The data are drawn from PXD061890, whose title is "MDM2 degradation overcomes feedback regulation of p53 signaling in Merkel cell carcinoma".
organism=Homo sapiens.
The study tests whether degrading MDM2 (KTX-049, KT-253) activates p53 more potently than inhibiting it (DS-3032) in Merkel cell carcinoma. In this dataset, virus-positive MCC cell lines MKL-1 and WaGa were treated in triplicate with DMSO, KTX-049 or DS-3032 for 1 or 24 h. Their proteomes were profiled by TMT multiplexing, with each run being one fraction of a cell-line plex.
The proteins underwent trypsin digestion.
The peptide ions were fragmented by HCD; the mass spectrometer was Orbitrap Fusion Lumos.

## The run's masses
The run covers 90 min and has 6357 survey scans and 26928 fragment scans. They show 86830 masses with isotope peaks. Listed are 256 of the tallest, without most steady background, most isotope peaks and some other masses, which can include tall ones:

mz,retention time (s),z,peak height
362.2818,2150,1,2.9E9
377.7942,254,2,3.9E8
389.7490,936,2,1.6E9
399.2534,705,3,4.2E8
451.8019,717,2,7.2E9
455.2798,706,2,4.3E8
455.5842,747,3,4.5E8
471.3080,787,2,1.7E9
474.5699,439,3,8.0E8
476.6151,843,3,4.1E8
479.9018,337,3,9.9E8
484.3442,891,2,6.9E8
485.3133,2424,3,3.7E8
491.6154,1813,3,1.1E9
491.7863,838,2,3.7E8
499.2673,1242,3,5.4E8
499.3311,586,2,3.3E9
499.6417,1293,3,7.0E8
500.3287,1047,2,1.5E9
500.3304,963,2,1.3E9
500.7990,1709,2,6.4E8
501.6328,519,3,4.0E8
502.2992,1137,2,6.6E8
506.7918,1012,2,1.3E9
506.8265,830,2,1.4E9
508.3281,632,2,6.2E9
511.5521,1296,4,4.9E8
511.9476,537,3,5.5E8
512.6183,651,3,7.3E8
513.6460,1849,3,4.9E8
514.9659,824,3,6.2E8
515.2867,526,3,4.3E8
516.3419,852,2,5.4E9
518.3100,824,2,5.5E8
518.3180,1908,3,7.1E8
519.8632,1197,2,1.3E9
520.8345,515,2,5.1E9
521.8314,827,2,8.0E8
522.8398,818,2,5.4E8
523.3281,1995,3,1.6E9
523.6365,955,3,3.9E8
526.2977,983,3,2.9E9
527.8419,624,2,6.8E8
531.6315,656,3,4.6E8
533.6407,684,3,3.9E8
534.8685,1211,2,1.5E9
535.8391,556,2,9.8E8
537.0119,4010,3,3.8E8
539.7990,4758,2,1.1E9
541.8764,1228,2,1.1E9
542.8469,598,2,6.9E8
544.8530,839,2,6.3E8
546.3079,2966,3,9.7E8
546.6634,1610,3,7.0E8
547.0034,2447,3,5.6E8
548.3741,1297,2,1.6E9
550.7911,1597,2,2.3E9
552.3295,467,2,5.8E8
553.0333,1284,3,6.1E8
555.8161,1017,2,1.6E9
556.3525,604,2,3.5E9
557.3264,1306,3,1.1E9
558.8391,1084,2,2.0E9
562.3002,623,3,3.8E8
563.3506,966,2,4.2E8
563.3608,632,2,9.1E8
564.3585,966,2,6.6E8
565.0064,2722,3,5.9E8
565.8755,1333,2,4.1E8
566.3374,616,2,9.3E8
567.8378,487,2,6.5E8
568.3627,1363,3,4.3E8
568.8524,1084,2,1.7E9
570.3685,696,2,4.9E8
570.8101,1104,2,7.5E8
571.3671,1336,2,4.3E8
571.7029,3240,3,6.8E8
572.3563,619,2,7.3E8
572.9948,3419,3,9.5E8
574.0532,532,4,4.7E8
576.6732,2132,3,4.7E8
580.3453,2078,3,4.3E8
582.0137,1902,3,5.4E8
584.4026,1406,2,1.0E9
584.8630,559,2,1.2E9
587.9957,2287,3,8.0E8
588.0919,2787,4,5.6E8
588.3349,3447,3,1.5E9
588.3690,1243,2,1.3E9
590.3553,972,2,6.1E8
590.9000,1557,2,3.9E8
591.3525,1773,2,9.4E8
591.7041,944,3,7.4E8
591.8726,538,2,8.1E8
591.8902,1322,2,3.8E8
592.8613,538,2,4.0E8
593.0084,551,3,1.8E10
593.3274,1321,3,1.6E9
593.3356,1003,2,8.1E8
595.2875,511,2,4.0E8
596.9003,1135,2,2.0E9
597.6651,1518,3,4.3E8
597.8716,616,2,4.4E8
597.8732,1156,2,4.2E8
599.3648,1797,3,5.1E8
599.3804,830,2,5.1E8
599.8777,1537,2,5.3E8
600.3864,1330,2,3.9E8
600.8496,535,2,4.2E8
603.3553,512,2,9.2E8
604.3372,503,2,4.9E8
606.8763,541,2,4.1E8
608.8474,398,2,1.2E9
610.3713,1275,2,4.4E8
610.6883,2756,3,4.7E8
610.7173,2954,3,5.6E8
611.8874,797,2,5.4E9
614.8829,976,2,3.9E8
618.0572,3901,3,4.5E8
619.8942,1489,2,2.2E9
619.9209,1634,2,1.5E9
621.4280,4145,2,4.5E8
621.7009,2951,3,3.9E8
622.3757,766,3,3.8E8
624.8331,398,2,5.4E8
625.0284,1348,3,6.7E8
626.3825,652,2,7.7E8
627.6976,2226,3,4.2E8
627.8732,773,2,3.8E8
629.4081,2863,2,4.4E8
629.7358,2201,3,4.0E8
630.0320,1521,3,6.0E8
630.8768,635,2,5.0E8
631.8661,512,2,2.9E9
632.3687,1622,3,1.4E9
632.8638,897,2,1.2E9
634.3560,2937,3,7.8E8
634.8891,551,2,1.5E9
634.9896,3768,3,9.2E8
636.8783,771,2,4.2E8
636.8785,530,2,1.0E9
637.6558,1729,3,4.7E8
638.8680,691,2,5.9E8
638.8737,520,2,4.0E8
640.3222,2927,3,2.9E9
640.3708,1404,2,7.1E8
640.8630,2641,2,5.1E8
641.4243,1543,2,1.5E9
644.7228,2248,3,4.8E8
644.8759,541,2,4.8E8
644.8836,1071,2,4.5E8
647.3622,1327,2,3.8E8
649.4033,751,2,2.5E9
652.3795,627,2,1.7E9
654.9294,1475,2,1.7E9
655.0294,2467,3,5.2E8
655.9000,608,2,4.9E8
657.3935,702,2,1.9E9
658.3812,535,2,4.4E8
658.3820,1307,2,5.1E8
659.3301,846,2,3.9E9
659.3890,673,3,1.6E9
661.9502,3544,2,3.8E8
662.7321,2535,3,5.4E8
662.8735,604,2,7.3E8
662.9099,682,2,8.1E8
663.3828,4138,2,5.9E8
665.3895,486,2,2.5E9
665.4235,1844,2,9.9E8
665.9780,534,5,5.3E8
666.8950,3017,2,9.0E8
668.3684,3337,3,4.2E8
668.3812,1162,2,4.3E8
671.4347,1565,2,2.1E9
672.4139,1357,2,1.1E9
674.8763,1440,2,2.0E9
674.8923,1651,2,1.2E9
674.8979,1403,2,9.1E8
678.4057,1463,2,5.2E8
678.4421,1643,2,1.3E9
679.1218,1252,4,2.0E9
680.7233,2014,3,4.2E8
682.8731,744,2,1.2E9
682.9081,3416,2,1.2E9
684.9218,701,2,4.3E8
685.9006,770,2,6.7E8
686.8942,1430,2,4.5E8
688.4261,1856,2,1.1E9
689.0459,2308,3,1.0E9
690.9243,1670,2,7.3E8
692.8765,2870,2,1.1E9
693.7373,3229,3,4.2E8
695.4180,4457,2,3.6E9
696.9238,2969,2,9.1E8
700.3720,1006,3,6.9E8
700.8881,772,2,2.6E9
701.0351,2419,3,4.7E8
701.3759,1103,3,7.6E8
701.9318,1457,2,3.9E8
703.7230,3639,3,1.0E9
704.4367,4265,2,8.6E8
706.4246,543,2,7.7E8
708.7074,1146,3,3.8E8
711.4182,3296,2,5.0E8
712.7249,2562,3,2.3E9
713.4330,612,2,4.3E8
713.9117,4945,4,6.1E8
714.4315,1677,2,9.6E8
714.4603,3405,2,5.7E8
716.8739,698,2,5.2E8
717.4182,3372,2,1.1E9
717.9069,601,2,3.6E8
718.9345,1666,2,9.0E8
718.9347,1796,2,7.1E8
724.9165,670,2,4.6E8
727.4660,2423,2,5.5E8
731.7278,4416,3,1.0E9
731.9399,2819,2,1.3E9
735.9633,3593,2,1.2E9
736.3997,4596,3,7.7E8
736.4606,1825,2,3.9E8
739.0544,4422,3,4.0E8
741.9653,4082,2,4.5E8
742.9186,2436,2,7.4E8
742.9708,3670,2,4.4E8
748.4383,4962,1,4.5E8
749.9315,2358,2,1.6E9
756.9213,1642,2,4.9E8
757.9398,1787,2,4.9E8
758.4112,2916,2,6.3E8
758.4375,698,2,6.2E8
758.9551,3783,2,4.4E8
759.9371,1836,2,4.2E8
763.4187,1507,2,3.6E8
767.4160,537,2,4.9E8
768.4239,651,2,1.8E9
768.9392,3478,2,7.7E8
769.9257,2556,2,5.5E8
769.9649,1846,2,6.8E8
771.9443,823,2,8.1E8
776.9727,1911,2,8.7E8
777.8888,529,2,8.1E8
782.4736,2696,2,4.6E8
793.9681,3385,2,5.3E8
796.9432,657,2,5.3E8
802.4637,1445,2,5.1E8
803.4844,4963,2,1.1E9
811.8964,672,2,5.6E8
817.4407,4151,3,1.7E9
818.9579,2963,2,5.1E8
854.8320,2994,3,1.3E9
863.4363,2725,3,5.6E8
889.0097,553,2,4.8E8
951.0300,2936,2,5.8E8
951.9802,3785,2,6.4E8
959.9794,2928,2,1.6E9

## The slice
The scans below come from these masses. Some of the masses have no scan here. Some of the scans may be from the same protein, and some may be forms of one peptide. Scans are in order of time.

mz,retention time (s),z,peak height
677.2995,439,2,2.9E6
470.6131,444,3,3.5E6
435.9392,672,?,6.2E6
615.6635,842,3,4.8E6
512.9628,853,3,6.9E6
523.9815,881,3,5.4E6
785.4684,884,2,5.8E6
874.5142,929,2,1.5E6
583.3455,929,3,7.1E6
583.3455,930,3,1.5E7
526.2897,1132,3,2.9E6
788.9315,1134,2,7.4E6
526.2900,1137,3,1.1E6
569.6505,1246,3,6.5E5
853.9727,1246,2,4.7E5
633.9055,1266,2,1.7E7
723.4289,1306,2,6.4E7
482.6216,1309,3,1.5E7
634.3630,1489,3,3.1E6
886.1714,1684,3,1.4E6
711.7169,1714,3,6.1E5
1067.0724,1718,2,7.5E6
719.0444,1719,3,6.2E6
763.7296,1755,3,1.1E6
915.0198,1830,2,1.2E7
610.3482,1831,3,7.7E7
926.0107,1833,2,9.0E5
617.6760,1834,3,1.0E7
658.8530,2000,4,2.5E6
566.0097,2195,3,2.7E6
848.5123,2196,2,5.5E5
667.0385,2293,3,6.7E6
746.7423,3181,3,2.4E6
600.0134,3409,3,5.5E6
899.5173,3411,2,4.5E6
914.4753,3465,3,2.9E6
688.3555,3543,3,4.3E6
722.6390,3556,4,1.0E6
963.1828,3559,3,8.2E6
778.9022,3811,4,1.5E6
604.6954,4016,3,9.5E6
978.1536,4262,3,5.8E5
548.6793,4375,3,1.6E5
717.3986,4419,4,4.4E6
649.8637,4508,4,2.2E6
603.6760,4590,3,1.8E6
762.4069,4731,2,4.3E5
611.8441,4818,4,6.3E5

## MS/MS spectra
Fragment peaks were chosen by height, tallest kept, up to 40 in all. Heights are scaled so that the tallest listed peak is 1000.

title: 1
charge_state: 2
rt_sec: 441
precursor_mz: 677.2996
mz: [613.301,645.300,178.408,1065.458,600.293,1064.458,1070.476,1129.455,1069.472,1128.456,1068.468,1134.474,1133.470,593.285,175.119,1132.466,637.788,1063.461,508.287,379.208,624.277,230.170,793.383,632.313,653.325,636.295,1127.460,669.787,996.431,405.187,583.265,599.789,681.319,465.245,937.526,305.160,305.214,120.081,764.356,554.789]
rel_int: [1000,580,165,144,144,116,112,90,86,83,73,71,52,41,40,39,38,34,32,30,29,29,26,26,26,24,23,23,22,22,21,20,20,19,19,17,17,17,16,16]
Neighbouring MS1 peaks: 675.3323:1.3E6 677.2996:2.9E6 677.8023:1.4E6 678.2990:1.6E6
Fragment assignments: imm F 120.081; y1 175.119; y2-NH3 305.160; intact tag 305.214; y3 379.208; b1 465.245; parent-CH4SO²⁺ 645.300; a3 653.325; b3 681.319; b4-CH4SO 764.356
Possible sequences:
1. [TMTpro]-C[Carbamidomethyl]ESM[Oxidation]M[Oxidation]GFR (0.90)

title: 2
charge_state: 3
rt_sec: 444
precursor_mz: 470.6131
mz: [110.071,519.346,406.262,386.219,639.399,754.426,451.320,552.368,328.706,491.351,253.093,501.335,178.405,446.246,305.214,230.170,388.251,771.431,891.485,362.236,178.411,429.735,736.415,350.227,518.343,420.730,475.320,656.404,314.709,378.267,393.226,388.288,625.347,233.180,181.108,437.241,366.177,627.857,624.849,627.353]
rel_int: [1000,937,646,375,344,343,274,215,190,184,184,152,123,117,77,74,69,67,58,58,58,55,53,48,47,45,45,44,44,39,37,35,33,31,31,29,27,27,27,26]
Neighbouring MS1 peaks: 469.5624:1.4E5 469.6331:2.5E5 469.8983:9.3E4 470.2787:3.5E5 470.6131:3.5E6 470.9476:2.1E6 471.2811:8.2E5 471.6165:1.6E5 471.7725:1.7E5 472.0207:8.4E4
Fragment assignments: imm H 110.071; internal HD 253.093; intact tag 305.214; b3²⁺ 328.706; internal IHD 366.177; a1 378.267; b4²⁺ 386.219; b1 406.262; b5-H2O²⁺ 420.730; b5²⁺ 429.735; y5-H2O²⁺ 437.241; y5²⁺ 446.246; y1 451.320; a2 491.351; b2-H2O 501.335; b2 519.346; y2 552.368; y3 639.399; b3 656.404; y4-H2O 736.415; y4 754.426; b4 771.431; y5 891.485
Possible sequences:
1. [TMTpro]-TIHDSTK[TMTpro] (0.99)

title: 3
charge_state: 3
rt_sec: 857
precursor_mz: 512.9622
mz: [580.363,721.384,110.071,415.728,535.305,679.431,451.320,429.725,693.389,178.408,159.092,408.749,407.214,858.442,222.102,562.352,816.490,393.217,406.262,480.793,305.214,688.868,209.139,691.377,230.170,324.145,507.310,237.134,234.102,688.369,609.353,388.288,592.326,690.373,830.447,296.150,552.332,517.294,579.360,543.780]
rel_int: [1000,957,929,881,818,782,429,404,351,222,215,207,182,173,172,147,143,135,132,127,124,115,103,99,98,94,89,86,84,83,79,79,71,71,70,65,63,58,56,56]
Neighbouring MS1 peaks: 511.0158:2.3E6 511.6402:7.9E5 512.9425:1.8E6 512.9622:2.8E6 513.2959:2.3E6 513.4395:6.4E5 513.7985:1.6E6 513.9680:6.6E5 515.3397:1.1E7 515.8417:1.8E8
Fragment assignments: imm H 110.071; imm W 159.092; internal HV-CO 209.139; internal HV 237.134; internal WH-CO 296.150; intact tag 305.214; internal WH 324.145; b1 406.262; y4²⁺ 408.749; b4²⁺ 429.725; y1 451.320; a2 507.310; b2-H2O 517.294; b2 535.305; b6²⁺ 543.780; y2-H2O 562.352; y2 580.363; y3 679.431; a3 693.389; b3 721.384; y4 816.490; a4 830.447; b4 858.442
Possible sequences:
1. [TMTpro]-TEWHVEK[TMTpro] (0.99)

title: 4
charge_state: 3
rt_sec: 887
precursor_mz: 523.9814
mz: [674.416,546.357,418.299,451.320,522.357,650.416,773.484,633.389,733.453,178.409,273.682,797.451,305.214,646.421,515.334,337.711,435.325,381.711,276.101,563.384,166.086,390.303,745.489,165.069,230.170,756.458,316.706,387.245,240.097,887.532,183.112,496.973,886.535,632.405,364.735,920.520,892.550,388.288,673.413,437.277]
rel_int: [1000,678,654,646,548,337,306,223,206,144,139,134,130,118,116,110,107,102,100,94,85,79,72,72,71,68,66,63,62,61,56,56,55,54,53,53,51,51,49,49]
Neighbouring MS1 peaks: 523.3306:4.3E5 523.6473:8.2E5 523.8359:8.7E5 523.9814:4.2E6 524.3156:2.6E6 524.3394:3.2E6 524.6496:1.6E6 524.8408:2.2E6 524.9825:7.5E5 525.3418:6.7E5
Fragment assignments: internal M[Oxidation]Q 276.101; intact tag 305.214; a1 390.303; b1 418.299; y1 451.320; y2 522.357; b2 546.357; y3-H2O 632.405; y3-NH3 633.389; a3 646.421; y3 650.416; b3 674.416; y4-CH4SO 733.453; a4 745.489; b4-NH3 756.458; b4 773.484; y4 797.451; b5 920.520
Possible sequences:
1. [TMTpro]-LQQVM[Oxidation]QAK[TMTpro] (0.99)

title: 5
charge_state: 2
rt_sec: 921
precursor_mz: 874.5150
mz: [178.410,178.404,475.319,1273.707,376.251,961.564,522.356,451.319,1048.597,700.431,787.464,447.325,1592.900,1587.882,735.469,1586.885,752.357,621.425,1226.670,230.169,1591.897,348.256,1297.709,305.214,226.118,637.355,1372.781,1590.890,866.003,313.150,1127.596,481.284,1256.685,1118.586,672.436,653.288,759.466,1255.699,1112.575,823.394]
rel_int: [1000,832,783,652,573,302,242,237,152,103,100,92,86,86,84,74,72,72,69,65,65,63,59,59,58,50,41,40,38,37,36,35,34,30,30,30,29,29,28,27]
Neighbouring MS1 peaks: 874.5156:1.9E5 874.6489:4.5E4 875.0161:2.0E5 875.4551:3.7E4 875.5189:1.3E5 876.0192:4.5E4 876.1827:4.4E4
Fragment assignments: internal PQ 226.118; intact tag 305.214; internal PQS 313.150; a1 348.256; b1 376.251; a2 447.325; y1 451.319; b2 475.319; y6²⁺ 481.284; y2 522.356; y3 621.425; y9²⁺ 637.355; internal PQSPEN 653.288; a4 672.436; b4 700.431; y4 735.469; a5 759.466; b5 787.464; parent-NH3²⁺ 866.003; y6 961.564; y7 1048.597; b8 1127.596; b9 1226.670; y9-H2O 1255.699; y9-NH3 1256.685; y9 1273.707; b10 1297.709; y10 1372.781
Possible sequences:
1. [TMTpro]-AVPQSPENVAK[TMTpro] (0.99)

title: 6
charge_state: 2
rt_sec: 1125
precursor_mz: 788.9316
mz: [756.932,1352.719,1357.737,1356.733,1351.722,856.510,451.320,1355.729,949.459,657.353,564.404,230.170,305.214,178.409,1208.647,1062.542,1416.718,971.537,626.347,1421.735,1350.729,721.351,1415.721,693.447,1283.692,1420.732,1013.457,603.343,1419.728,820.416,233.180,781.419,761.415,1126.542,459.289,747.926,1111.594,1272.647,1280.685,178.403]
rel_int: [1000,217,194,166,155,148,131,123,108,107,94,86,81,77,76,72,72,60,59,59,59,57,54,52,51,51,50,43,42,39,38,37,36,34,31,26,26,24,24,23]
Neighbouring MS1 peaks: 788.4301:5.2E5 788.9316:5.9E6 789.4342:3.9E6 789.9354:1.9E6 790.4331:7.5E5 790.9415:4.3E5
Fragment assignments: intact tag 305.214; y1 451.320; b2 459.289; y2 564.404; b4-CH4SO 657.353; y3 693.447; b4 721.351; parent-CH4SO²⁺ 756.932; b5-CH4SO 820.416; y4 856.510; b6-CH4SO 949.459; y5 971.537; b6 1013.457; b7-CH4SO 1062.542; y7-CH4SO 1111.594; b7 1126.542
Possible sequences:
1. [TMTpro]-PGM[Oxidation]DYELK[TMTpro] (0.98)

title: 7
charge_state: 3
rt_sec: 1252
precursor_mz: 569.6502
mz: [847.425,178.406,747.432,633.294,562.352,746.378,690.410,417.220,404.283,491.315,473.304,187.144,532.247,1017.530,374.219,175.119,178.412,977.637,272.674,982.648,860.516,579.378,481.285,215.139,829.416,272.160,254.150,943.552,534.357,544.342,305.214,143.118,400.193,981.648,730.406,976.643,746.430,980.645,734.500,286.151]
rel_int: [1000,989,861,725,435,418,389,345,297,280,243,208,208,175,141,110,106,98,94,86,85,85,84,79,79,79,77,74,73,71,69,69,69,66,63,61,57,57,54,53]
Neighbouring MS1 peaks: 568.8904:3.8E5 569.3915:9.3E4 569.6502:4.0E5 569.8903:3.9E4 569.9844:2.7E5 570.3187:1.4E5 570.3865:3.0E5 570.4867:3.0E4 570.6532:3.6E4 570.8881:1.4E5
Fragment assignments: y1 175.119; internal IT-CO 187.144; internal IT 215.139; internal GIT-H2O 254.150; internal GIT 272.160; y2-NH3 286.151; intact tag 305.214; y3-NH3 400.193; b1 404.283; y3 417.220; b2-H2O 473.304; b2 491.315; y4 532.247; a3 534.357; b3-H2O 544.342; b3 562.352; y5 633.294; b4 690.410; b5-NH3 730.406; y6 746.378; b5 747.432; y7-H2O 829.416; y7 847.425; b6 860.516; b7-H2O 943.552; y9 1017.530
Possible sequences:
1. [TMTpro]-VSAQGITLTDNQR (0.99)

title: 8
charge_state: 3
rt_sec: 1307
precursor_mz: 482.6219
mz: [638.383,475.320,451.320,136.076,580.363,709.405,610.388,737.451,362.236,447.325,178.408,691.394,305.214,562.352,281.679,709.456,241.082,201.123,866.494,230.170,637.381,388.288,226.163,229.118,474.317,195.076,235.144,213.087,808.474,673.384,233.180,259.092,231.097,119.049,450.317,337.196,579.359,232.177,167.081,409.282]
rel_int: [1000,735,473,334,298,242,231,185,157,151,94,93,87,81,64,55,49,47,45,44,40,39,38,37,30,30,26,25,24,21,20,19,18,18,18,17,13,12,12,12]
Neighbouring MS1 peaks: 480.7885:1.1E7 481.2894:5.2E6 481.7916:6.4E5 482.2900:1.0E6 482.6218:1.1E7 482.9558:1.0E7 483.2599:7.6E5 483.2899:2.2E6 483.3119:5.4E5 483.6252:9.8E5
Fragment assignments: imm Y 136.076; internal VE-CO 201.123; y1²⁺ 226.163; internal VE 229.118; internal EE-CO 231.097; internal EE-H2O 241.082; internal EE 259.092; y2-H2O²⁺ 281.679; intact tag 305.214; b1 362.236; a2 447.325; y1 451.320; b2 475.320; y2-H2O 562.352; y2 580.363; a3 610.388; b3 638.383; y3-H2O 691.394; y3 709.405; a4 709.456; b4 737.451; y4 808.474; b5 866.494
Possible sequences:
1. [TMTpro]-GLYVEEK[TMTpro] (0.99)

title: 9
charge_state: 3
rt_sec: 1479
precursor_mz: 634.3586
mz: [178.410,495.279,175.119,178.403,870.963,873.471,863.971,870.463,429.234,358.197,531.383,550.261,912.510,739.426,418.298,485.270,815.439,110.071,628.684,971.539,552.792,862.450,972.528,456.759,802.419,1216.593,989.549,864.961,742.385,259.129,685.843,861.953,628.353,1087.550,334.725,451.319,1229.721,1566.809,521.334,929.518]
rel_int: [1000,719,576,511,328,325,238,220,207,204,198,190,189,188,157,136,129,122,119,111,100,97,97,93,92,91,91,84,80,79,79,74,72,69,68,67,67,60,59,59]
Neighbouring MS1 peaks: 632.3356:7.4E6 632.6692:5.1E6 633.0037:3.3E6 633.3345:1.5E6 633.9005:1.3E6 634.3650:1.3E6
Fragment assignments: imm H 110.071; y1 175.119; b3²⁺ 334.725; b1 418.298; b5²⁺ 456.759; b6²⁺ 485.270; y8²⁺ 495.279; b2 531.383; y4 550.261; y9²⁺ 552.792; parent-H2O³⁺ 628.353; parent-NH3³⁺ 628.684; y11²⁺ 685.843; y12²⁺ 742.385; y6-NH3 802.419; b12²⁺ 863.971; b5 912.510; y8-H2O 971.539; y8-NH3 972.528; y8 989.549; y9-NH3 1087.550; y10-NH3 1216.593
Possible sequences:
1. [TMTpro]-LIHEDGIIRPYDR (0.99)

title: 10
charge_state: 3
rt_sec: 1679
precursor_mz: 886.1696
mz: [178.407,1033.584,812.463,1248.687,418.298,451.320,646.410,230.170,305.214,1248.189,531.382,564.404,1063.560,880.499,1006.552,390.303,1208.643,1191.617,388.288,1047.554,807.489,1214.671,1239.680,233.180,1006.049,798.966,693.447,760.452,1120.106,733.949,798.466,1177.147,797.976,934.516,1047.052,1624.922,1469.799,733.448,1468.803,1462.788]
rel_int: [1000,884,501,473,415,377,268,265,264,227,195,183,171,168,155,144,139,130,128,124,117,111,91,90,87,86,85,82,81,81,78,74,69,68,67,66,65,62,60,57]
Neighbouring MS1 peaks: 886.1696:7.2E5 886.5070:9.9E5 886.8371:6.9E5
Fragment assignments: intact tag 305.214; a1 390.303; b1 418.298; y1 451.320; b2 531.382; y2 564.404; b3 646.410; y3 693.447; y7²⁺ 733.448; y7²⁺ M+1 733.949; b4 760.452; y4 807.489; b9²⁺ 812.463; parent-NH3³⁺ 880.499; b6 934.516; y12²⁺ 1006.049; y12²⁺ M+1 1006.552; y6 1033.584; b13²⁺ 1047.052; b13²⁺ M+1 1047.554; b7 1063.560; y14²⁺ 1120.106; b8 1191.617
Possible sequences:
1. [TMTpro]-IIDNSSEQK[TMTpro]PENELK[TMTpro] (0.99)

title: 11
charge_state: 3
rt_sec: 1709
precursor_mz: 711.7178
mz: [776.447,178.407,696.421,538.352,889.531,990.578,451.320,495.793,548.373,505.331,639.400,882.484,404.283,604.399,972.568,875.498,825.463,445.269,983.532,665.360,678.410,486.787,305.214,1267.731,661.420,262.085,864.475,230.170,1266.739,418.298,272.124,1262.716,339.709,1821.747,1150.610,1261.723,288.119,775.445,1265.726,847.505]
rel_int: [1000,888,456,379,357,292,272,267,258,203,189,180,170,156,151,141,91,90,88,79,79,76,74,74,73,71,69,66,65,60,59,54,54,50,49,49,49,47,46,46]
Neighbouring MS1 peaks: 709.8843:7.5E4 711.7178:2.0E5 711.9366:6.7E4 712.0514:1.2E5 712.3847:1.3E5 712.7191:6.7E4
Fragment assignments: internal TC[Carbamidomethyl] 262.085; internal VGD 272.124; internal TGE 288.119; intact tag 305.214; y4-H2O²⁺ 339.709; b1 404.283; y1 451.320; b2 505.331; y2 538.352; b3 604.399; y3 639.400; b4 661.420; y4-H2O 678.410; y4 696.421; b5 776.447; y5 825.463; y6-H2O 864.475; y6 882.484; b6 889.531; b7-H2O 972.568; y7 983.532; b7 990.578; b8 1150.610
Possible sequences:
1. [TMTpro]-VTVGDITC[Carbamidomethyl]TGEGTSK[TMTpro] (0.99)

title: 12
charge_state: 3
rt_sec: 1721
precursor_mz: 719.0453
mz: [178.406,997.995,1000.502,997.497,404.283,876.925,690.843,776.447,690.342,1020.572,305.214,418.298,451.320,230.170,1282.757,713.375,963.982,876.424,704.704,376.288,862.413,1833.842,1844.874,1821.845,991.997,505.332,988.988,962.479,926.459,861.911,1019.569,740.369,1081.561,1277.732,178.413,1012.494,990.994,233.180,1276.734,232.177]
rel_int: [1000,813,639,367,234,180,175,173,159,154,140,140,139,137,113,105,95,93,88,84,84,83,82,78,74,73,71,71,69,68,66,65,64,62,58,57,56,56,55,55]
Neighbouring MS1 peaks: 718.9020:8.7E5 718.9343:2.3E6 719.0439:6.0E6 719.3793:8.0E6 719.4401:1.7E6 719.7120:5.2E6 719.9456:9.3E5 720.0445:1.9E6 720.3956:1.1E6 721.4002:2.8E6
Fragment assignments: intact tag 305.214; a1 376.288; b1 404.283; y1 451.320; b2 505.332; y10²⁺ 690.342; y10²⁺ M+1 690.843; parent-NH3³⁺ 713.375; b5 776.447; y14²⁺ 876.424; y14²⁺ M+1 876.925
Possible sequences:
1. [TMTpro]-VTVGDITC[Carbamidomethyl]TGEGTSK[TMTpro] with a sodium ion in place of a proton (+21.982 Da); the site is not settled (0.40)

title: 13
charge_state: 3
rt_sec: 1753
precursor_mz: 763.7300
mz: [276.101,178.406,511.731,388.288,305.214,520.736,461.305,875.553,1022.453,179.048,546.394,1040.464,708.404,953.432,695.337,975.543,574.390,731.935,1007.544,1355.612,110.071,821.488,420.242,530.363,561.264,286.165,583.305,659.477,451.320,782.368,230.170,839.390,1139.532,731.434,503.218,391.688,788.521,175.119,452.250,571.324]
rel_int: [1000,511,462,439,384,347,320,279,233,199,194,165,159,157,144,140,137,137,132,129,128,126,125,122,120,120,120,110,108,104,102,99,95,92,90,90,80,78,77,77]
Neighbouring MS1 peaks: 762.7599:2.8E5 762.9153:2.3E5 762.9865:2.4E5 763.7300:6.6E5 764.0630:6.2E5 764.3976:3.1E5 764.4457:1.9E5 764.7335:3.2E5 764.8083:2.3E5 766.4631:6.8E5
Fragment assignments: y1 179.048; y2 276.101; intact tag 305.214; b1 452.250; internal IIK[TMTpro] 659.477; b3 695.337; y3 708.404; b4 782.368; internal EIIK[TMTpro] 788.521; y4 821.488; b5 839.390; b6 953.432; b13²⁺ 1007.544; b7-H2O 1022.453; b7 1040.464; b8 1139.532; b10 1355.612
Possible sequences:
1. [TMTpro]-M[Oxidation]ENSGNSVSEIIK[TMTpro]PC[Carbamidomethyl] (0.99)

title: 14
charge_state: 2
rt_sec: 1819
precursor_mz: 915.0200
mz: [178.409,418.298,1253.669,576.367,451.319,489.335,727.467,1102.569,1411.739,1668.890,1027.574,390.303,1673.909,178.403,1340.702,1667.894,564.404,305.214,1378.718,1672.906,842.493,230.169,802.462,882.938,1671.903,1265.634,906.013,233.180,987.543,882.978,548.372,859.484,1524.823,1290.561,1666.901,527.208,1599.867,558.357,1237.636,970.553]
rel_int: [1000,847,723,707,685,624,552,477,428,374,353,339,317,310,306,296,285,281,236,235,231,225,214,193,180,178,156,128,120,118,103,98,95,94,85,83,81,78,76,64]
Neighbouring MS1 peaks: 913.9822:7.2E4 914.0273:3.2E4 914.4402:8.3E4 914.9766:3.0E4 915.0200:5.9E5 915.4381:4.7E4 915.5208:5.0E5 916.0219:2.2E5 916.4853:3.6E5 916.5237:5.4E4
Fragment assignments: intact tag 305.214; a1 390.303; b1 418.298; y1 451.319; b2 489.335; internal PEGQD 527.208; a3 548.372; b3-H2O 558.357; y2 564.404; b3 576.367; y3 727.467; b5 802.462; y4 842.493; b6 859.484; parent-H2O²⁺ 906.013; y5 970.553; b7 987.543; y6 1027.574; b8 1102.569; a9 1237.636; y8 1253.669; b9 1265.634; y9 1340.702; b10 1378.718; y10 1411.739
Possible sequences:
1. [TMTpro]-IASPEGQDYLK[TMTpro] (0.99)

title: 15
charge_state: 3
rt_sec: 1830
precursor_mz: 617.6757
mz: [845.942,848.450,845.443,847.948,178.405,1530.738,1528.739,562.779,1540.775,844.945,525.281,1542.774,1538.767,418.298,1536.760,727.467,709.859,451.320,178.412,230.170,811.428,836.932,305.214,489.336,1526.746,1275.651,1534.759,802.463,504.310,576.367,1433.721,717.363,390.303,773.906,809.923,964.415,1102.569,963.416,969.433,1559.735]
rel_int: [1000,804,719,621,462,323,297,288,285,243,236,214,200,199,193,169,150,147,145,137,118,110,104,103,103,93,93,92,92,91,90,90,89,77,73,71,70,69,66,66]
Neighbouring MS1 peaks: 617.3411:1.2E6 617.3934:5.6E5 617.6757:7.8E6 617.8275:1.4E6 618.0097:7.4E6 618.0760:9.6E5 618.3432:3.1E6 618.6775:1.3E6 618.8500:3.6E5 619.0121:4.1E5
Relative to scan 14, this peptide measures about 21.98 Da heavier. Shared peaks include that scan's b1, b2, b3, b5, y1 and y3. Moved by the same mass: scan 14's y8 to 1275.651, y10 to 1433.721.
Fragment assignments: intact tag 305.214; a1 390.303; b1 418.298; y1 451.320; b2 489.336; y6²⁺ 525.281; b3 576.367; y10²⁺ 717.363; y3 727.467; b5 802.463; y8 1275.651; y10 1433.721
Possible sequences:
1. [TMTpro]-IASPEGQDYLK[TMTpro] and a sodium ion in place of a proton (+21.982 Da), position not fixed by the fragments (0.90)

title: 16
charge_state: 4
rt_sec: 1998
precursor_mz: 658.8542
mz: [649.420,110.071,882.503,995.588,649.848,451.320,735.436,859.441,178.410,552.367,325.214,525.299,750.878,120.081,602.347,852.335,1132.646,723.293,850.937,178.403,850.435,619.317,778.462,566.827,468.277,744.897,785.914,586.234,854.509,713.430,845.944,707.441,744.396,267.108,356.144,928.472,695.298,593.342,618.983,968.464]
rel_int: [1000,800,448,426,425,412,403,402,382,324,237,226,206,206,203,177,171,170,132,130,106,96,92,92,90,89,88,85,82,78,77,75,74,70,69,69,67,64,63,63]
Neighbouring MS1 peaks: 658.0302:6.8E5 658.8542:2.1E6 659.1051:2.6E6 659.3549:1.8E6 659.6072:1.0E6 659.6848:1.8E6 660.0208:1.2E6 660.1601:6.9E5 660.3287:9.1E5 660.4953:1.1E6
Fragment assignments: imm H 110.071; imm F 120.081; internal EH 267.108; y3²⁺ 325.214; internal PEE 356.144; y1 451.320; b1 468.277; b2 525.299; y2 552.367; b7²⁺ 566.827; internal PEETE 586.234; b13³⁺ 618.983; b13³⁺ M+1 619.317; y3 649.420; a4 707.441; internal PEETEH 723.293; b4 735.436; b10²⁺ 744.396; b10²⁺ M+1 744.897; y10²⁺ 750.878; y4 778.462; b11-H2O²⁺ 785.914; b12-H2O²⁺ 850.435; b12-H2O²⁺ M+1 850.937; a5 854.509; b12²⁺ 859.441; b5 882.503; b6 995.588; b7 1132.646
Possible sequences:
1. [TMTpro]-YGPIFIHPEETEHEPTK[TMTpro] (0.99)

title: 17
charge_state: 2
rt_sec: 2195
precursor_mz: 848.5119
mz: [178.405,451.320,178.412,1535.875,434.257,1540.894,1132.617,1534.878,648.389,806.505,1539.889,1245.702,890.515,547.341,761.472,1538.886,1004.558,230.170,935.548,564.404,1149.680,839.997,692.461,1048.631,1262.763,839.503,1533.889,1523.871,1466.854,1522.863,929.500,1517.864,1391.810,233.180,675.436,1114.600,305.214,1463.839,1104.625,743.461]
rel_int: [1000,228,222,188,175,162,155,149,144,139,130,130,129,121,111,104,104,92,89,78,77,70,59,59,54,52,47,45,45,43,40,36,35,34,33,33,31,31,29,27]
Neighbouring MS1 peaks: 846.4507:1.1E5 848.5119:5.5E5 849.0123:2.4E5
Fragment assignments: intact tag 305.214; b1 434.257; y1 451.320; b2 547.341; y2 564.404; b3 648.389; y3-NH3 675.436; y3 692.461; b4-H2O 743.461; b4 761.472; y4 806.505; parent-H2O²⁺ 839.503; parent-NH3²⁺ 839.997; b5 890.515; y5 935.548; b6 1004.558; y6 1048.631; a7 1104.625; b7-H2O 1114.600; b7 1132.617; y7 1149.680; b8 1245.702; y8 1262.763
Possible sequences:
1. [TMTpro]-ELTLENQIK[TMTpro] (0.99)

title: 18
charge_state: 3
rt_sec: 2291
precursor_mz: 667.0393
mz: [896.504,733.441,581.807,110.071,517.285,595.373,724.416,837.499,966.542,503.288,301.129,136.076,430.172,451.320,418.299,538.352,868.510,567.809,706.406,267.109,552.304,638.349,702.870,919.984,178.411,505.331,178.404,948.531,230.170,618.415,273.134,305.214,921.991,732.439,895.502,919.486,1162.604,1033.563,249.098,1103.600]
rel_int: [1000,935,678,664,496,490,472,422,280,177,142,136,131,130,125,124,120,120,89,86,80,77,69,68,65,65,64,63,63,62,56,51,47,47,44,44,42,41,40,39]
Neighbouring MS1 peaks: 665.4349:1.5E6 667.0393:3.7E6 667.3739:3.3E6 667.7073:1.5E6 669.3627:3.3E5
Fragment assignments: imm H 110.071; imm Y 136.076; internal HE-H2O 249.098; internal HE 267.109; internal YH-CO 273.134; internal YH 301.129; intact tag 305.214; b1 418.299; internal YHE 430.172; y1 451.320; b2 505.331; b6²⁺ 517.285; y2 538.352; y7²⁺ 552.304; b7²⁺ 581.807; y3 595.373; b3 618.415; b8²⁺ 638.349; b9²⁺ 702.870; y4-H2O 706.406; y4 724.416; b4 733.441; y5 837.499; a5 868.510; b5 896.504; y6-H2O 948.531; y6 966.542; b6 1033.563; y7 1103.600; b7 1162.604
Possible sequences:
1. [TMTpro]-ISLDYHEIEGSK[TMTpro] (0.99)

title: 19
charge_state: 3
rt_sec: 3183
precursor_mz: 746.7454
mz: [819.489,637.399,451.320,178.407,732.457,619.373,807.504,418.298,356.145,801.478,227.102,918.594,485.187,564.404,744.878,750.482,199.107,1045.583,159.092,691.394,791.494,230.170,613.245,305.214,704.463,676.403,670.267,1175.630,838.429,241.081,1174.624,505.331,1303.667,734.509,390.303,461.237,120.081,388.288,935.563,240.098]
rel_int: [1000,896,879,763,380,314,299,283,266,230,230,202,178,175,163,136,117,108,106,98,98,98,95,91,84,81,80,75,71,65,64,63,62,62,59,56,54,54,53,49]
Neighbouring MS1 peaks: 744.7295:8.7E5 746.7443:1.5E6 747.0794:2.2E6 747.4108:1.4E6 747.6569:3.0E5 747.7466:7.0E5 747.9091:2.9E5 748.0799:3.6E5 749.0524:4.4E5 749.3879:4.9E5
Fragment assignments: imm W 159.092; internal PE-CO 199.107; internal PE 227.102; intact tag 305.214; internal PEE 356.145; a1 390.303; b1 418.298; y1 451.320; internal PEEE 485.187; b2 505.331; internal PEEEQ 613.245; b3 619.373; y2 637.399; internal PEEEQG 670.267; a4 704.463; b4 732.457; y3 750.482; a5 791.494; b5-H2O 801.478; y4 807.504; b5 819.489; y5 935.563; b7 1045.583; b8 1174.624; y7-H2O 1175.630; b9 1303.667
Possible sequences:
1. [TMTpro]-ISNLSPEEEQGLWK[TMTpro] (0.99)

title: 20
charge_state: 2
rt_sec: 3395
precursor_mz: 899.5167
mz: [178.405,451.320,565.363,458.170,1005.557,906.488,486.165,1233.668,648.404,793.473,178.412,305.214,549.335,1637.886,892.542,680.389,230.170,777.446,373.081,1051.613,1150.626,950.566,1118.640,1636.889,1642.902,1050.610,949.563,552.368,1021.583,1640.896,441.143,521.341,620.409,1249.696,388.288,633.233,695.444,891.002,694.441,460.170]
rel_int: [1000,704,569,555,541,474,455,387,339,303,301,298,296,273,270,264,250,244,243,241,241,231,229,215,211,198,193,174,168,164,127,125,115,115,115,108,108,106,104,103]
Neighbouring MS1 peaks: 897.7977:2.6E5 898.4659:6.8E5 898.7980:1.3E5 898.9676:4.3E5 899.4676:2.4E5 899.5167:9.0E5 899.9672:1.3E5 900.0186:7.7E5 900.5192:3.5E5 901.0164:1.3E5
Fragment assignments: intact tag 305.214; y1 451.320; a2 521.341; b2 549.335; y2 565.363; a3 620.409; b3 648.404; y3 680.389; b4 777.446; y4 793.473; parent-NH3²⁺ 891.002; y5 892.542; b5 906.488; b6 1005.557; y6 1021.583; b7 1118.640; y7 1150.626; b8 1233.668; y8 1249.696
Possible sequences:
1. [TMTpro]-PFVEEVIDNK[TMTpro] (0.99)

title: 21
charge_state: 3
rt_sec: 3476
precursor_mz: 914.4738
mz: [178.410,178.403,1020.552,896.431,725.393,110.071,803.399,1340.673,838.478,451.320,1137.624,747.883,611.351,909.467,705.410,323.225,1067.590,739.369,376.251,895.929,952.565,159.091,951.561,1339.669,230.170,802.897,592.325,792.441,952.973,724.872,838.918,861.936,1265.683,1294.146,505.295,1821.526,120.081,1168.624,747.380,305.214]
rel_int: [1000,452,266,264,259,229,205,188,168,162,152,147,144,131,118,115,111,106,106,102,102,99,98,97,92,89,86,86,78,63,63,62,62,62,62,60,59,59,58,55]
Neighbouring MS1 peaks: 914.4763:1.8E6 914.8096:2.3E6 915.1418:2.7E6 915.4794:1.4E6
Fragment assignments: imm H 110.071; imm F 120.081; intact tag 305.214; b1 376.251; y1 451.320; b2 505.295; b3 592.325; y2 611.351; b4 705.410; y3 725.393; b5 792.441; b12²⁺ 802.897; y4 838.478; b14²⁺ 895.929; y5 951.561; y5 M+1 952.565; b7 1020.552; y7 1137.624; y8 1265.683; b10 1339.669
Possible sequences:
1. [TMTpro]-AESISLDFGDHQADLLNC[Carbamidomethyl]K[TMTpro] (0.99)

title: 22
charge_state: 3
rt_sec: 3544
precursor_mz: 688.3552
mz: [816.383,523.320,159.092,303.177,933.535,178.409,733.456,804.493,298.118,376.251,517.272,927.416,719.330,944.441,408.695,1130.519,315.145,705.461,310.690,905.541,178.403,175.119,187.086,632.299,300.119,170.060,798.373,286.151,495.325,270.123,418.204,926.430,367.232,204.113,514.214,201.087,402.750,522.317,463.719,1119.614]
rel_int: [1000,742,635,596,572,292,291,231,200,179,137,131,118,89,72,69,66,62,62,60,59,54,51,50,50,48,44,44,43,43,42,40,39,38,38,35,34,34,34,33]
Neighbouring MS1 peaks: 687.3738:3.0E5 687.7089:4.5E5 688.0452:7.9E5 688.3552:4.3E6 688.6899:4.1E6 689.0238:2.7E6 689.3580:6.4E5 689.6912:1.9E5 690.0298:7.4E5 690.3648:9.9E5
Fragment assignments: imm W 159.092; y1 175.119; internal AE 201.087; y2-NH3 286.151; internal PSD 300.119; y2 303.177; internal WQ 315.145; b1 376.251; y7²⁺ 408.695; y3 418.204; y8-H2O²⁺ 463.719; a2 495.325; internal PSDVD 514.214; y4 517.272; b2 523.320; y5 632.299; a4 705.461; y6 719.330; b4 733.456; y7-H2O 798.373; b5 804.493; y7 816.383; a6 905.541; y8-H2O 926.430; y8-NH3 927.416; b6 933.535; y8 944.441; b7 1119.614; y9 1130.519
Possible sequences:
1. [TMTpro]-AFPLAEWQPSDVDQR (0.99)

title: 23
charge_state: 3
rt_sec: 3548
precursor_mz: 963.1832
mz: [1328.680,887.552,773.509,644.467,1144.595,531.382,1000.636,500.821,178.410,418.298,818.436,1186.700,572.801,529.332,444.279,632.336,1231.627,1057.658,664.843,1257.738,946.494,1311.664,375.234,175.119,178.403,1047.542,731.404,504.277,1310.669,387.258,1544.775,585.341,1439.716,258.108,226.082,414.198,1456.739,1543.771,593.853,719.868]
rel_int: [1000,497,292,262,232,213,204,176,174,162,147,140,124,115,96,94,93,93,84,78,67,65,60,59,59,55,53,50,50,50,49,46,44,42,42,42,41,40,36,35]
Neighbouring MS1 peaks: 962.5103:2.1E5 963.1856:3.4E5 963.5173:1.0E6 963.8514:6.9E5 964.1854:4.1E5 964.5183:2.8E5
Fragment assignments: y1 175.119; internal QE 258.108; y3 375.234; internal ENLG 414.198; b1 418.298; y4 504.277; b2 531.382; y10²⁺ 572.801; y5 632.336; b3 644.467; y12²⁺ 664.843; y13-H2O²⁺ 719.868; y6 731.404; b4 773.509; y7 818.436; b5 887.552; y8 946.494; b6 1000.636; y9 1047.542; b7 1057.658; y10 1144.595; b8 1186.700; y11 1231.627; b9 1257.738; y12-H2O 1310.669; y12-NH3 1311.664; y12 1328.680; y13-NH3 1439.716; y13 1456.739; y14 1543.771; y14 M+1 1544.775
Possible sequences:
1. [TMTpro]-ILLENLGEASSQPSPTQSVQETVR (0.99)

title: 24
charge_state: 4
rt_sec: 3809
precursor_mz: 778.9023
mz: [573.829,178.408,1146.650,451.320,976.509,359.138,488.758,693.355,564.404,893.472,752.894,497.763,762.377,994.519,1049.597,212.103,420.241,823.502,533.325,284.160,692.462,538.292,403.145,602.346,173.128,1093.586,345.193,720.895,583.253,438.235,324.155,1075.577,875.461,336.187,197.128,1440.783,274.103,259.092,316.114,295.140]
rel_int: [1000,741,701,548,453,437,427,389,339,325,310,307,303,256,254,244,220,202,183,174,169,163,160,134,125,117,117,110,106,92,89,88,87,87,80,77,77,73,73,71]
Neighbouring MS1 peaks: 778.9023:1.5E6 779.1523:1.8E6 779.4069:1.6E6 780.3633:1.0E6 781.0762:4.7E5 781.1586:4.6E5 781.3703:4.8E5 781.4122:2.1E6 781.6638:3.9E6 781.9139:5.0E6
Fragment assignments: internal PN 212.103; internal EE 259.092; internal SGE 274.103; internal GEE 316.114; internal PPE 324.155; internal PNM[Oxidation] 359.138; internal SGEE 403.145; b1 420.241; y1 451.320; b2 533.325; y2 564.404; y7²⁺ 573.829; internal PPEMQ 583.253; y3 692.462; b3 693.355; y10-CH4SO²⁺ 720.895; y10²⁺ 752.894; b4-H2O 762.377; y4 823.502; b5-H2O 875.461; b5 893.472; b6-H2O 976.509; b6 994.519; y6 1049.597; b7-H2O 1075.577; b7 1093.586; y7 1146.650; y10-CH4SO 1440.783
Possible sequences:
1. [TMTpro]-DLC[Carbamidomethyl]SITVSGEEIPNM[Oxidation]PPEMQLK[TMTpro] (0.99)

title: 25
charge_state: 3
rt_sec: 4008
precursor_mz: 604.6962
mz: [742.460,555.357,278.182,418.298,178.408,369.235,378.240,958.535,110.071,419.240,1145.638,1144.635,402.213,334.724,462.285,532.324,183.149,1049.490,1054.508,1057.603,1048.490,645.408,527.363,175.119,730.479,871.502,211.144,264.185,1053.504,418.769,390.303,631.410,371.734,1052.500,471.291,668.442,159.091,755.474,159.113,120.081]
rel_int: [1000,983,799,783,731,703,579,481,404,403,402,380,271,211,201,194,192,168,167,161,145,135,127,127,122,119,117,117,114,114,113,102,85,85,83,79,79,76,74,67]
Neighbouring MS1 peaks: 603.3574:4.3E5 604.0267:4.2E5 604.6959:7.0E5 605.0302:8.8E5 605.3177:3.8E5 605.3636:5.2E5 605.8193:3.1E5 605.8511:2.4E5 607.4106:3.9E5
Fragment assignments: imm H 110.071; imm F 120.081; y1 175.119; internal PI-CO 183.149; internal PI 211.144; b2²⁺ 278.182; b3²⁺ 334.724; b4-H2O²⁺ 369.235; y6²⁺ 371.734; b4²⁺ 378.240; a1 390.303; y3-NH3 402.213; b1 418.298; b5-H2O²⁺ 418.769; y3 419.240; b6-H2O²⁺ 462.285; b6²⁺ 471.291; a2 527.363; y4 532.324; b2 555.357; y5 645.408; b3 668.442; y6 742.460; b4 755.474; y7 871.502; y8 958.535; y9 1057.603; y10 1144.635; y10 M+1 1145.638
Possible sequences:
1. [TMTpro]-IHISVSEPIIPFR (0.99)

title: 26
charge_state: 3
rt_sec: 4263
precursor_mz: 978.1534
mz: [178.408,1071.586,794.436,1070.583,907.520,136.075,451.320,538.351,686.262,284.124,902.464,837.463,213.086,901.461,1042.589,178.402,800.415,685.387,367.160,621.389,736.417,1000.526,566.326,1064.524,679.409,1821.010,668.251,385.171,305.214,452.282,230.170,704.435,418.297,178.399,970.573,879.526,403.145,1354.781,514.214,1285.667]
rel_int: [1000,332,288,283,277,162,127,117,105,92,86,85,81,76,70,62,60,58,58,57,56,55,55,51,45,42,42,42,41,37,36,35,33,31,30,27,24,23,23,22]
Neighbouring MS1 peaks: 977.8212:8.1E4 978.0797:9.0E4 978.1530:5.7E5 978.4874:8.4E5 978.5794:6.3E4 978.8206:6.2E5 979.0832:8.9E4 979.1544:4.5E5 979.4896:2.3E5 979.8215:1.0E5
Fragment assignments: imm Y 136.075; internal PDA 284.124; intact tag 305.214; internal PDAT 385.171; internal TEGD 403.145; y1 451.320; b1 452.282; internal PDATE 514.214; y2 538.351; b2 566.326; y3-CH4SO 621.389; b3 679.409; y3 685.387; y4-CH4SO 736.417; b4 794.436; y4 800.415; y5-CH4SO 837.463; a5 879.526; y5 901.461; y5 M+1 902.464; b5 907.520; y6-CH4SO 1000.526; a6 1042.589; y6 1064.524; b6 1070.583; b6 M+1 1071.586; y9-CH4SO 1285.667
Possible sequences:
1. [TMTpro]-FNLDLYPDATEGDLYTDM[Oxidation]SK[TMTpro] (0.99)

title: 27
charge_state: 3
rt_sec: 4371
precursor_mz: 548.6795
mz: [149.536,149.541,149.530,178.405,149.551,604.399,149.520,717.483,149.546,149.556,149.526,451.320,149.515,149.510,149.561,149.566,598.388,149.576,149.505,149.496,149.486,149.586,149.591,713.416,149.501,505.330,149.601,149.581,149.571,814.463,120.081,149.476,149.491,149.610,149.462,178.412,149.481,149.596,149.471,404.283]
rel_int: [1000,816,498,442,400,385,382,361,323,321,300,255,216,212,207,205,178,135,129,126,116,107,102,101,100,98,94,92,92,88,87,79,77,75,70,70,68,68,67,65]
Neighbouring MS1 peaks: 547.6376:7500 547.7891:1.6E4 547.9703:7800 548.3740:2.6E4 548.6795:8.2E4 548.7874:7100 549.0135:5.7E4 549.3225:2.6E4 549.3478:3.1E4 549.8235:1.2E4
Fragment assignments: imm F 120.081; b1 404.283; y1 451.320; b2 505.330; y2 598.388; b3 604.399; y3 713.416; b4 717.483; y4 814.463
Possible sequences:
1. [TMTpro]-VTVIITDFK[TMTpro] (0.99)

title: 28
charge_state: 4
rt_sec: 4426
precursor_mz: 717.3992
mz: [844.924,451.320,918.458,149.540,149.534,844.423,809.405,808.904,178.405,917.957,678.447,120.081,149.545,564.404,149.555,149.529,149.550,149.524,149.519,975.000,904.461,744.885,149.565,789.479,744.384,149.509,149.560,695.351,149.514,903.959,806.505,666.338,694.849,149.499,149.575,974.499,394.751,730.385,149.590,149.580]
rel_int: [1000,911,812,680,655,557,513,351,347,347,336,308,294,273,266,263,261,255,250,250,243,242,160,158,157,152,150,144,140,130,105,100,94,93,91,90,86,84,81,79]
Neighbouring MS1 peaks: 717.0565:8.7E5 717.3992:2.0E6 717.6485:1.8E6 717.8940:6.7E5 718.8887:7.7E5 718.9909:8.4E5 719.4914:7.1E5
Fragment assignments: imm F 120.081; y1 451.320; y2 564.404; b9²⁺ 666.338; y3 678.447; b10²⁺ 694.849; b10²⁺ M+1 695.351; b11²⁺ 744.384; b11²⁺ M+1 744.885; y4-NH3 789.479; y4 806.505; b12²⁺ 808.904; b12²⁺ M+1 809.405; b13²⁺ 844.423; b13²⁺ M+1 844.924; b14²⁺ 917.957; b15²⁺ 974.499
Possible sequences:
1. [TMTpro]-C[Carbamidomethyl]LLNTSNHSGVEAFIIQNIK[TMTpro] (0.99)

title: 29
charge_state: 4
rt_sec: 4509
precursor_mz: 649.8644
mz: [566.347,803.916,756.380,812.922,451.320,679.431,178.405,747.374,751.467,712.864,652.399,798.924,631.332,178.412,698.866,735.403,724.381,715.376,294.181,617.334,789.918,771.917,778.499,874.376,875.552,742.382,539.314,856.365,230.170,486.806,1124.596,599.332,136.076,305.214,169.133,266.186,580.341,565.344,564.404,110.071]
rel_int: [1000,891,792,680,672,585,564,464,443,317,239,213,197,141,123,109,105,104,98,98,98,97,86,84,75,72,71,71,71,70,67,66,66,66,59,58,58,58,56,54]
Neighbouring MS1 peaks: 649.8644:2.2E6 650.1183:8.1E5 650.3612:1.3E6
Fragment assignments: imm H 110.071; imm Y 136.076; internal PPV 294.181; intact tag 305.214; y1 451.320; y6²⁺ 486.806; b2 539.314; y2 566.347; b8²⁺ 631.332; b3 652.399; y3 679.431; b9²⁺ 712.864; b10-H2O²⁺ 747.374; b4 751.467; b10²⁺ 756.380; y4 778.499; b11-H2O²⁺ 803.916; b11²⁺ 812.922; y5 875.552; b7 1124.596
Possible sequences:
1. [TMTpro]-FSLVPM[Oxidation]EHYSLPPVIDK[TMTpro] (0.99)

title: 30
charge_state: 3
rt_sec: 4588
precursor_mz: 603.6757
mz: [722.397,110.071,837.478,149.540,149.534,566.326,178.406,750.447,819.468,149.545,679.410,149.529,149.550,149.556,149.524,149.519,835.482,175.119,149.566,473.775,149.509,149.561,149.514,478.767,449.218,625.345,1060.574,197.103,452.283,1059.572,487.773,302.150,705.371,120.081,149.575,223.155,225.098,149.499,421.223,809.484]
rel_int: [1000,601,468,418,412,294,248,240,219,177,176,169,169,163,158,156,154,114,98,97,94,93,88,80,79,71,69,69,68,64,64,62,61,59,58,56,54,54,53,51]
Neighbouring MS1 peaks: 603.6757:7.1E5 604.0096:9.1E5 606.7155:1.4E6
Fragment assignments: imm H 110.071; imm F 120.081; y1 175.119; internal SH-CO 197.103; internal SH 225.098; internal PGF 302.150; internal PGFF 449.218; b1 452.283; b6-H2O²⁺ 478.767; b6²⁺ 487.773; b2 566.326; y5 625.345; b3 679.410; y6-NH3 705.371; y6 722.397; b4 750.447; a5 809.484; b5-H2O 819.468; y7 835.482; b5 837.478; y9 1059.572; y9 M+1 1060.574
Possible sequences:
1. [TMTpro]-FNLASHLPGFFVR (0.99)

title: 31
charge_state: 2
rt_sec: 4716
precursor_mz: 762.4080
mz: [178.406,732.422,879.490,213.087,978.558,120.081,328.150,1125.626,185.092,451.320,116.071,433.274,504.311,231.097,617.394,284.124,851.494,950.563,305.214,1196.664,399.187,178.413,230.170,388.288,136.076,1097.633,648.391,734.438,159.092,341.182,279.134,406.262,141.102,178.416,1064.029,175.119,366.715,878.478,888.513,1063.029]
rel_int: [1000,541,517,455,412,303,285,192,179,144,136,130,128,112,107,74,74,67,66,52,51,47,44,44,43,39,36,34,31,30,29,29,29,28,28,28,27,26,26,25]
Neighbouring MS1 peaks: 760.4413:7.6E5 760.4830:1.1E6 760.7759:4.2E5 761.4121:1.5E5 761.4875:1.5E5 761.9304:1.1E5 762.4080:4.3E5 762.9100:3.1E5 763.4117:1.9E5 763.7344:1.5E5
Fragment assignments: y1 116.071; imm F 120.081; y2-H2O 213.087; y2 231.097; internal APD 284.124; intact tag 305.214; y3 328.150; y4 399.187; b1 433.274; b2 504.311; b3 617.394; b4 732.422; a5 851.494; b5 879.490; a6 950.563; b6 978.558; a7 1097.633; b7 1125.626; b8 1196.664
Possible sequences:
1. [TMTpro]-QALDFVFAPDP (0.99)

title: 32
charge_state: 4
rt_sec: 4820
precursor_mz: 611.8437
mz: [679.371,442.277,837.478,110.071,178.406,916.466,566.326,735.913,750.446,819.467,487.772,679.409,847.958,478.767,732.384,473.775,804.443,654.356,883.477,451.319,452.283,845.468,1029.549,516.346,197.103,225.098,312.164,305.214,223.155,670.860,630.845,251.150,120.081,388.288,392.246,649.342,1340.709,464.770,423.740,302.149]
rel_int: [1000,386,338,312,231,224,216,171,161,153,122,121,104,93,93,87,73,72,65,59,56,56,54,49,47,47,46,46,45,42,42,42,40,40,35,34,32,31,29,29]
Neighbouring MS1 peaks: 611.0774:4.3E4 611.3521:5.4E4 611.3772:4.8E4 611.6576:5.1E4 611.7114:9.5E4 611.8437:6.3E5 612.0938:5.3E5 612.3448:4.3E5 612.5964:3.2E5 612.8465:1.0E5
Relative to scan 30, this peptide measures about 635.34 Da heavier. Recurring here: that scan's b1, b2, b3, b4, b5 and b6²⁺.
Fragment assignments: imm H 110.071; imm F 120.081; internal SH-CO 197.103; internal HL-CO 223.155; internal SH 225.098; internal HL 251.150; internal PGF 302.149; intact tag 305.214; y3-NH3 312.164; y4 442.277; b1 452.283; b6-H2O²⁺ 478.767; b6²⁺ 487.772; b2 566.326; y11²⁺ 630.845; y6 654.356; y12-NH3²⁺ 670.860; y12²⁺ 679.371; b3 679.409; y13²⁺ 735.913; b4 750.446; y14²⁺ 804.443; b5-H2O 819.467; b5 837.478; y15²⁺ 847.958; y16²⁺ 883.477; y12-NH3 1340.709
Possible sequences:
1. [TMTpro]-FNLASHLPGFFVRPDLGPR (0.99)

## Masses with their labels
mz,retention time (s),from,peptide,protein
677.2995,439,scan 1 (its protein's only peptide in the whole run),[TMTpro]-C[Carbamidomethyl]ESM[Oxidation]M[Oxidation]GFR,DTNB (rests on one peptide)
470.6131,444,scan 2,[TMTpro]-TIHDSTK[TMTpro],VPS13C
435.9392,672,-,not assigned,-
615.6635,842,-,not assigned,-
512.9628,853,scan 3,[TMTpro]-TEWHVEK[TMTpro],JMJD1C
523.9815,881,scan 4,[TMTpro]-LQQVM[Oxidation]QAK[TMTpro],PBRM1
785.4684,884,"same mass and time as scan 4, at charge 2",[TMTpro]-LQQVM[Oxidation]QAK[TMTpro],PBRM1
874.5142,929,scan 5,[TMTpro]-AVPQSPENVAK[TMTpro],VPS13C
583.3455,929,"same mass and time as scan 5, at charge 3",[TMTpro]-AVPQSPENVAK[TMTpro],VPS13C
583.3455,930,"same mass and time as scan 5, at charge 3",[TMTpro]-AVPQSPENVAK[TMTpro],VPS13C
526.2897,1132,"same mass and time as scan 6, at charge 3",[TMTpro]-PGM[Oxidation]DYELK[TMTpro],IRF2BPL
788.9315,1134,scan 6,[TMTpro]-PGM[Oxidation]DYELK[TMTpro],IRF2BPL
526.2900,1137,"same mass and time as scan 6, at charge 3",[TMTpro]-PGM[Oxidation]DYELK[TMTpro],IRF2BPL
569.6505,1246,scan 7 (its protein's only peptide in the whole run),[TMTpro]-VSAQGITLTDNQR,TNS1 (or a close relative) (rests on one peptide)
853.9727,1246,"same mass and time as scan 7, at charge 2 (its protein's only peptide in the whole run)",[TMTpro]-VSAQGITLTDNQR,TNS1 (or a close relative) (rests on one peptide)
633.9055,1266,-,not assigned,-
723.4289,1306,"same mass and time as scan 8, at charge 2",[TMTpro]-GLYVEEK[TMTpro],EFL1
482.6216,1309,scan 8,[TMTpro]-GLYVEEK[TMTpro],EFL1
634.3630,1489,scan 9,[TMTpro]-LIHEDGIIRPYDR,VPS13C
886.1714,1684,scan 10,[TMTpro]-IIDNSSEQK[TMTpro]PENELK[TMTpro],JMJD1C
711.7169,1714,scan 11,[TMTpro]-VTVGDITC[Carbamidomethyl]TGEGTSK[TMTpro],PRKRA
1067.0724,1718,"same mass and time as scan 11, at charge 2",[TMTpro]-VTVGDITC[Carbamidomethyl]TGEGTSK[TMTpro],PRKRA
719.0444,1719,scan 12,[TMTpro]-VTVGDITC[Carbamidomethyl]TGEGTSK[TMTpro] with a sodium ion in place of a proton (+21.982 Da) (unlocalised) (only a guess),"PRKRA, if the peptide is right"
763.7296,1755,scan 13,[TMTpro]-M[Oxidation]ENSGNSVSEIIK[TMTpro]PC[Carbamidomethyl],JMJD1C
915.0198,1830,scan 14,[TMTpro]-IASPEGQDYLK[TMTpro],RTCB
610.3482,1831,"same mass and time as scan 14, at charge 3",[TMTpro]-IASPEGQDYLK[TMTpro],RTCB
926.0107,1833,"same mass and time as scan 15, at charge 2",[TMTpro]-IASPEGQDYLK[TMTpro] with a sodium ion in place of a proton (+21.982 Da); the site is not settled,RTCB
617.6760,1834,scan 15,[TMTpro]-IASPEGQDYLK[TMTpro] with a sodium ion in place of a proton (+21.982 Da); the site is not settled,RTCB
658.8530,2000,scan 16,[TMTpro]-YGPIFIHPEETEHEPTK[TMTpro],PBRM1
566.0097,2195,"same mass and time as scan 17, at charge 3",[TMTpro]-ELTLENQIK[TMTpro],JMJD1C
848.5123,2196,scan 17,[TMTpro]-ELTLENQIK[TMTpro],JMJD1C
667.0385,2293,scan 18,[TMTpro]-ISLDYHEIEGSK[TMTpro],VPS13C
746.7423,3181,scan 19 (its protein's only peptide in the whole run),[TMTpro]-ISNLSPEEEQGLWK[TMTpro],FAM76B (rests on one peptide)
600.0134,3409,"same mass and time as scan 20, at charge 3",[TMTpro]-PFVEEVIDNK[TMTpro],GLMN
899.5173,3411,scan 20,[TMTpro]-PFVEEVIDNK[TMTpro],GLMN
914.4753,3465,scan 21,[TMTpro]-AESISLDFGDHQADLLNC[Carbamidomethyl]K[TMTpro],JMJD1C
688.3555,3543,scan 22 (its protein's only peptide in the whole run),[TMTpro]-AFPLAEWQPSDVDQR,METTL26 (rests on one peptide)
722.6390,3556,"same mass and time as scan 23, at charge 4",[TMTpro]-ILLENLGEASSQPSPTQSVQETVR,VPS13C
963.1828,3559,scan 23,[TMTpro]-ILLENLGEASSQPSPTQSVQETVR,VPS13C
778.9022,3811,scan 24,[TMTpro]-DLC[Carbamidomethyl]SITVSGEEIPNM[Oxidation]PPEMQLK[TMTpro],GLMN
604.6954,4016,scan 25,[TMTpro]-IHISVSEPIIPFR,EFL1
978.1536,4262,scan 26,[TMTpro]-FNLDLYPDATEGDLYTDM[Oxidation]SK[TMTpro],VPS13C
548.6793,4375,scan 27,[TMTpro]-VTVIITDFK[TMTpro],RYBP
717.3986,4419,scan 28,[TMTpro]-C[Carbamidomethyl]LLNTSNHSGVEAFIIQNIK[TMTpro],GLMN
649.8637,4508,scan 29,[TMTpro]-FSLVPM[Oxidation]EHYSLPPVIDK[TMTpro],VPS13C
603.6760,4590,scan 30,[TMTpro]-FNLASHLPGFFVR,JMJD1C
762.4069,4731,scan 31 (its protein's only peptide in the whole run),[TMTpro]-QALDFVFAPDP,ASPHD1 (rests on one peptide)
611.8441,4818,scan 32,[TMTpro]-FNLASHLPGFFVRPDLGPR,JMJD1C

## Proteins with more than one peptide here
- Scans 2, 5, 9, 18, 23, 26 and 29: 7 peptides of Intermembrane lipid transfer protein VPS13C (VPS13C, Q709C8). These scans cover residues 962-973, 1157-1176, 1522-1528, 1790-1806, 1881-1904, 2067-2077 and 3599-3611 of its 3753 residues.
- Scans 3, 10, 13, 17, 21, 30 and 32: 7 peptides of Probable JmjC domain-containing histone demethylation protein 2C (JMJD1C, Q15652). These scans cover residues 388-402, 1287-1293, 1568-1582, 2029-2037, 2208-2226 and 2297-2315 of its 2540 residues.
- Scans 4 and 16: 2 peptides of Protein polybromo-1 (PBRM1, Q86U86). These scans cover residues 476-483 and 1192-1208 of its 1689 residues.
- Scans 8 and 25: 2 peptides of Elongation factor-like GTPase 1 (EFL1, Q7Z2Z2). These scans cover residues 681-693 and 1099-1105 of its 1120 residues.
- Scans 20, 24 and 28: 3 peptides of Glomulin (GLMN, Q92990). These scans cover residues 186-195, 406-425 and 535-556 of its 594 residues.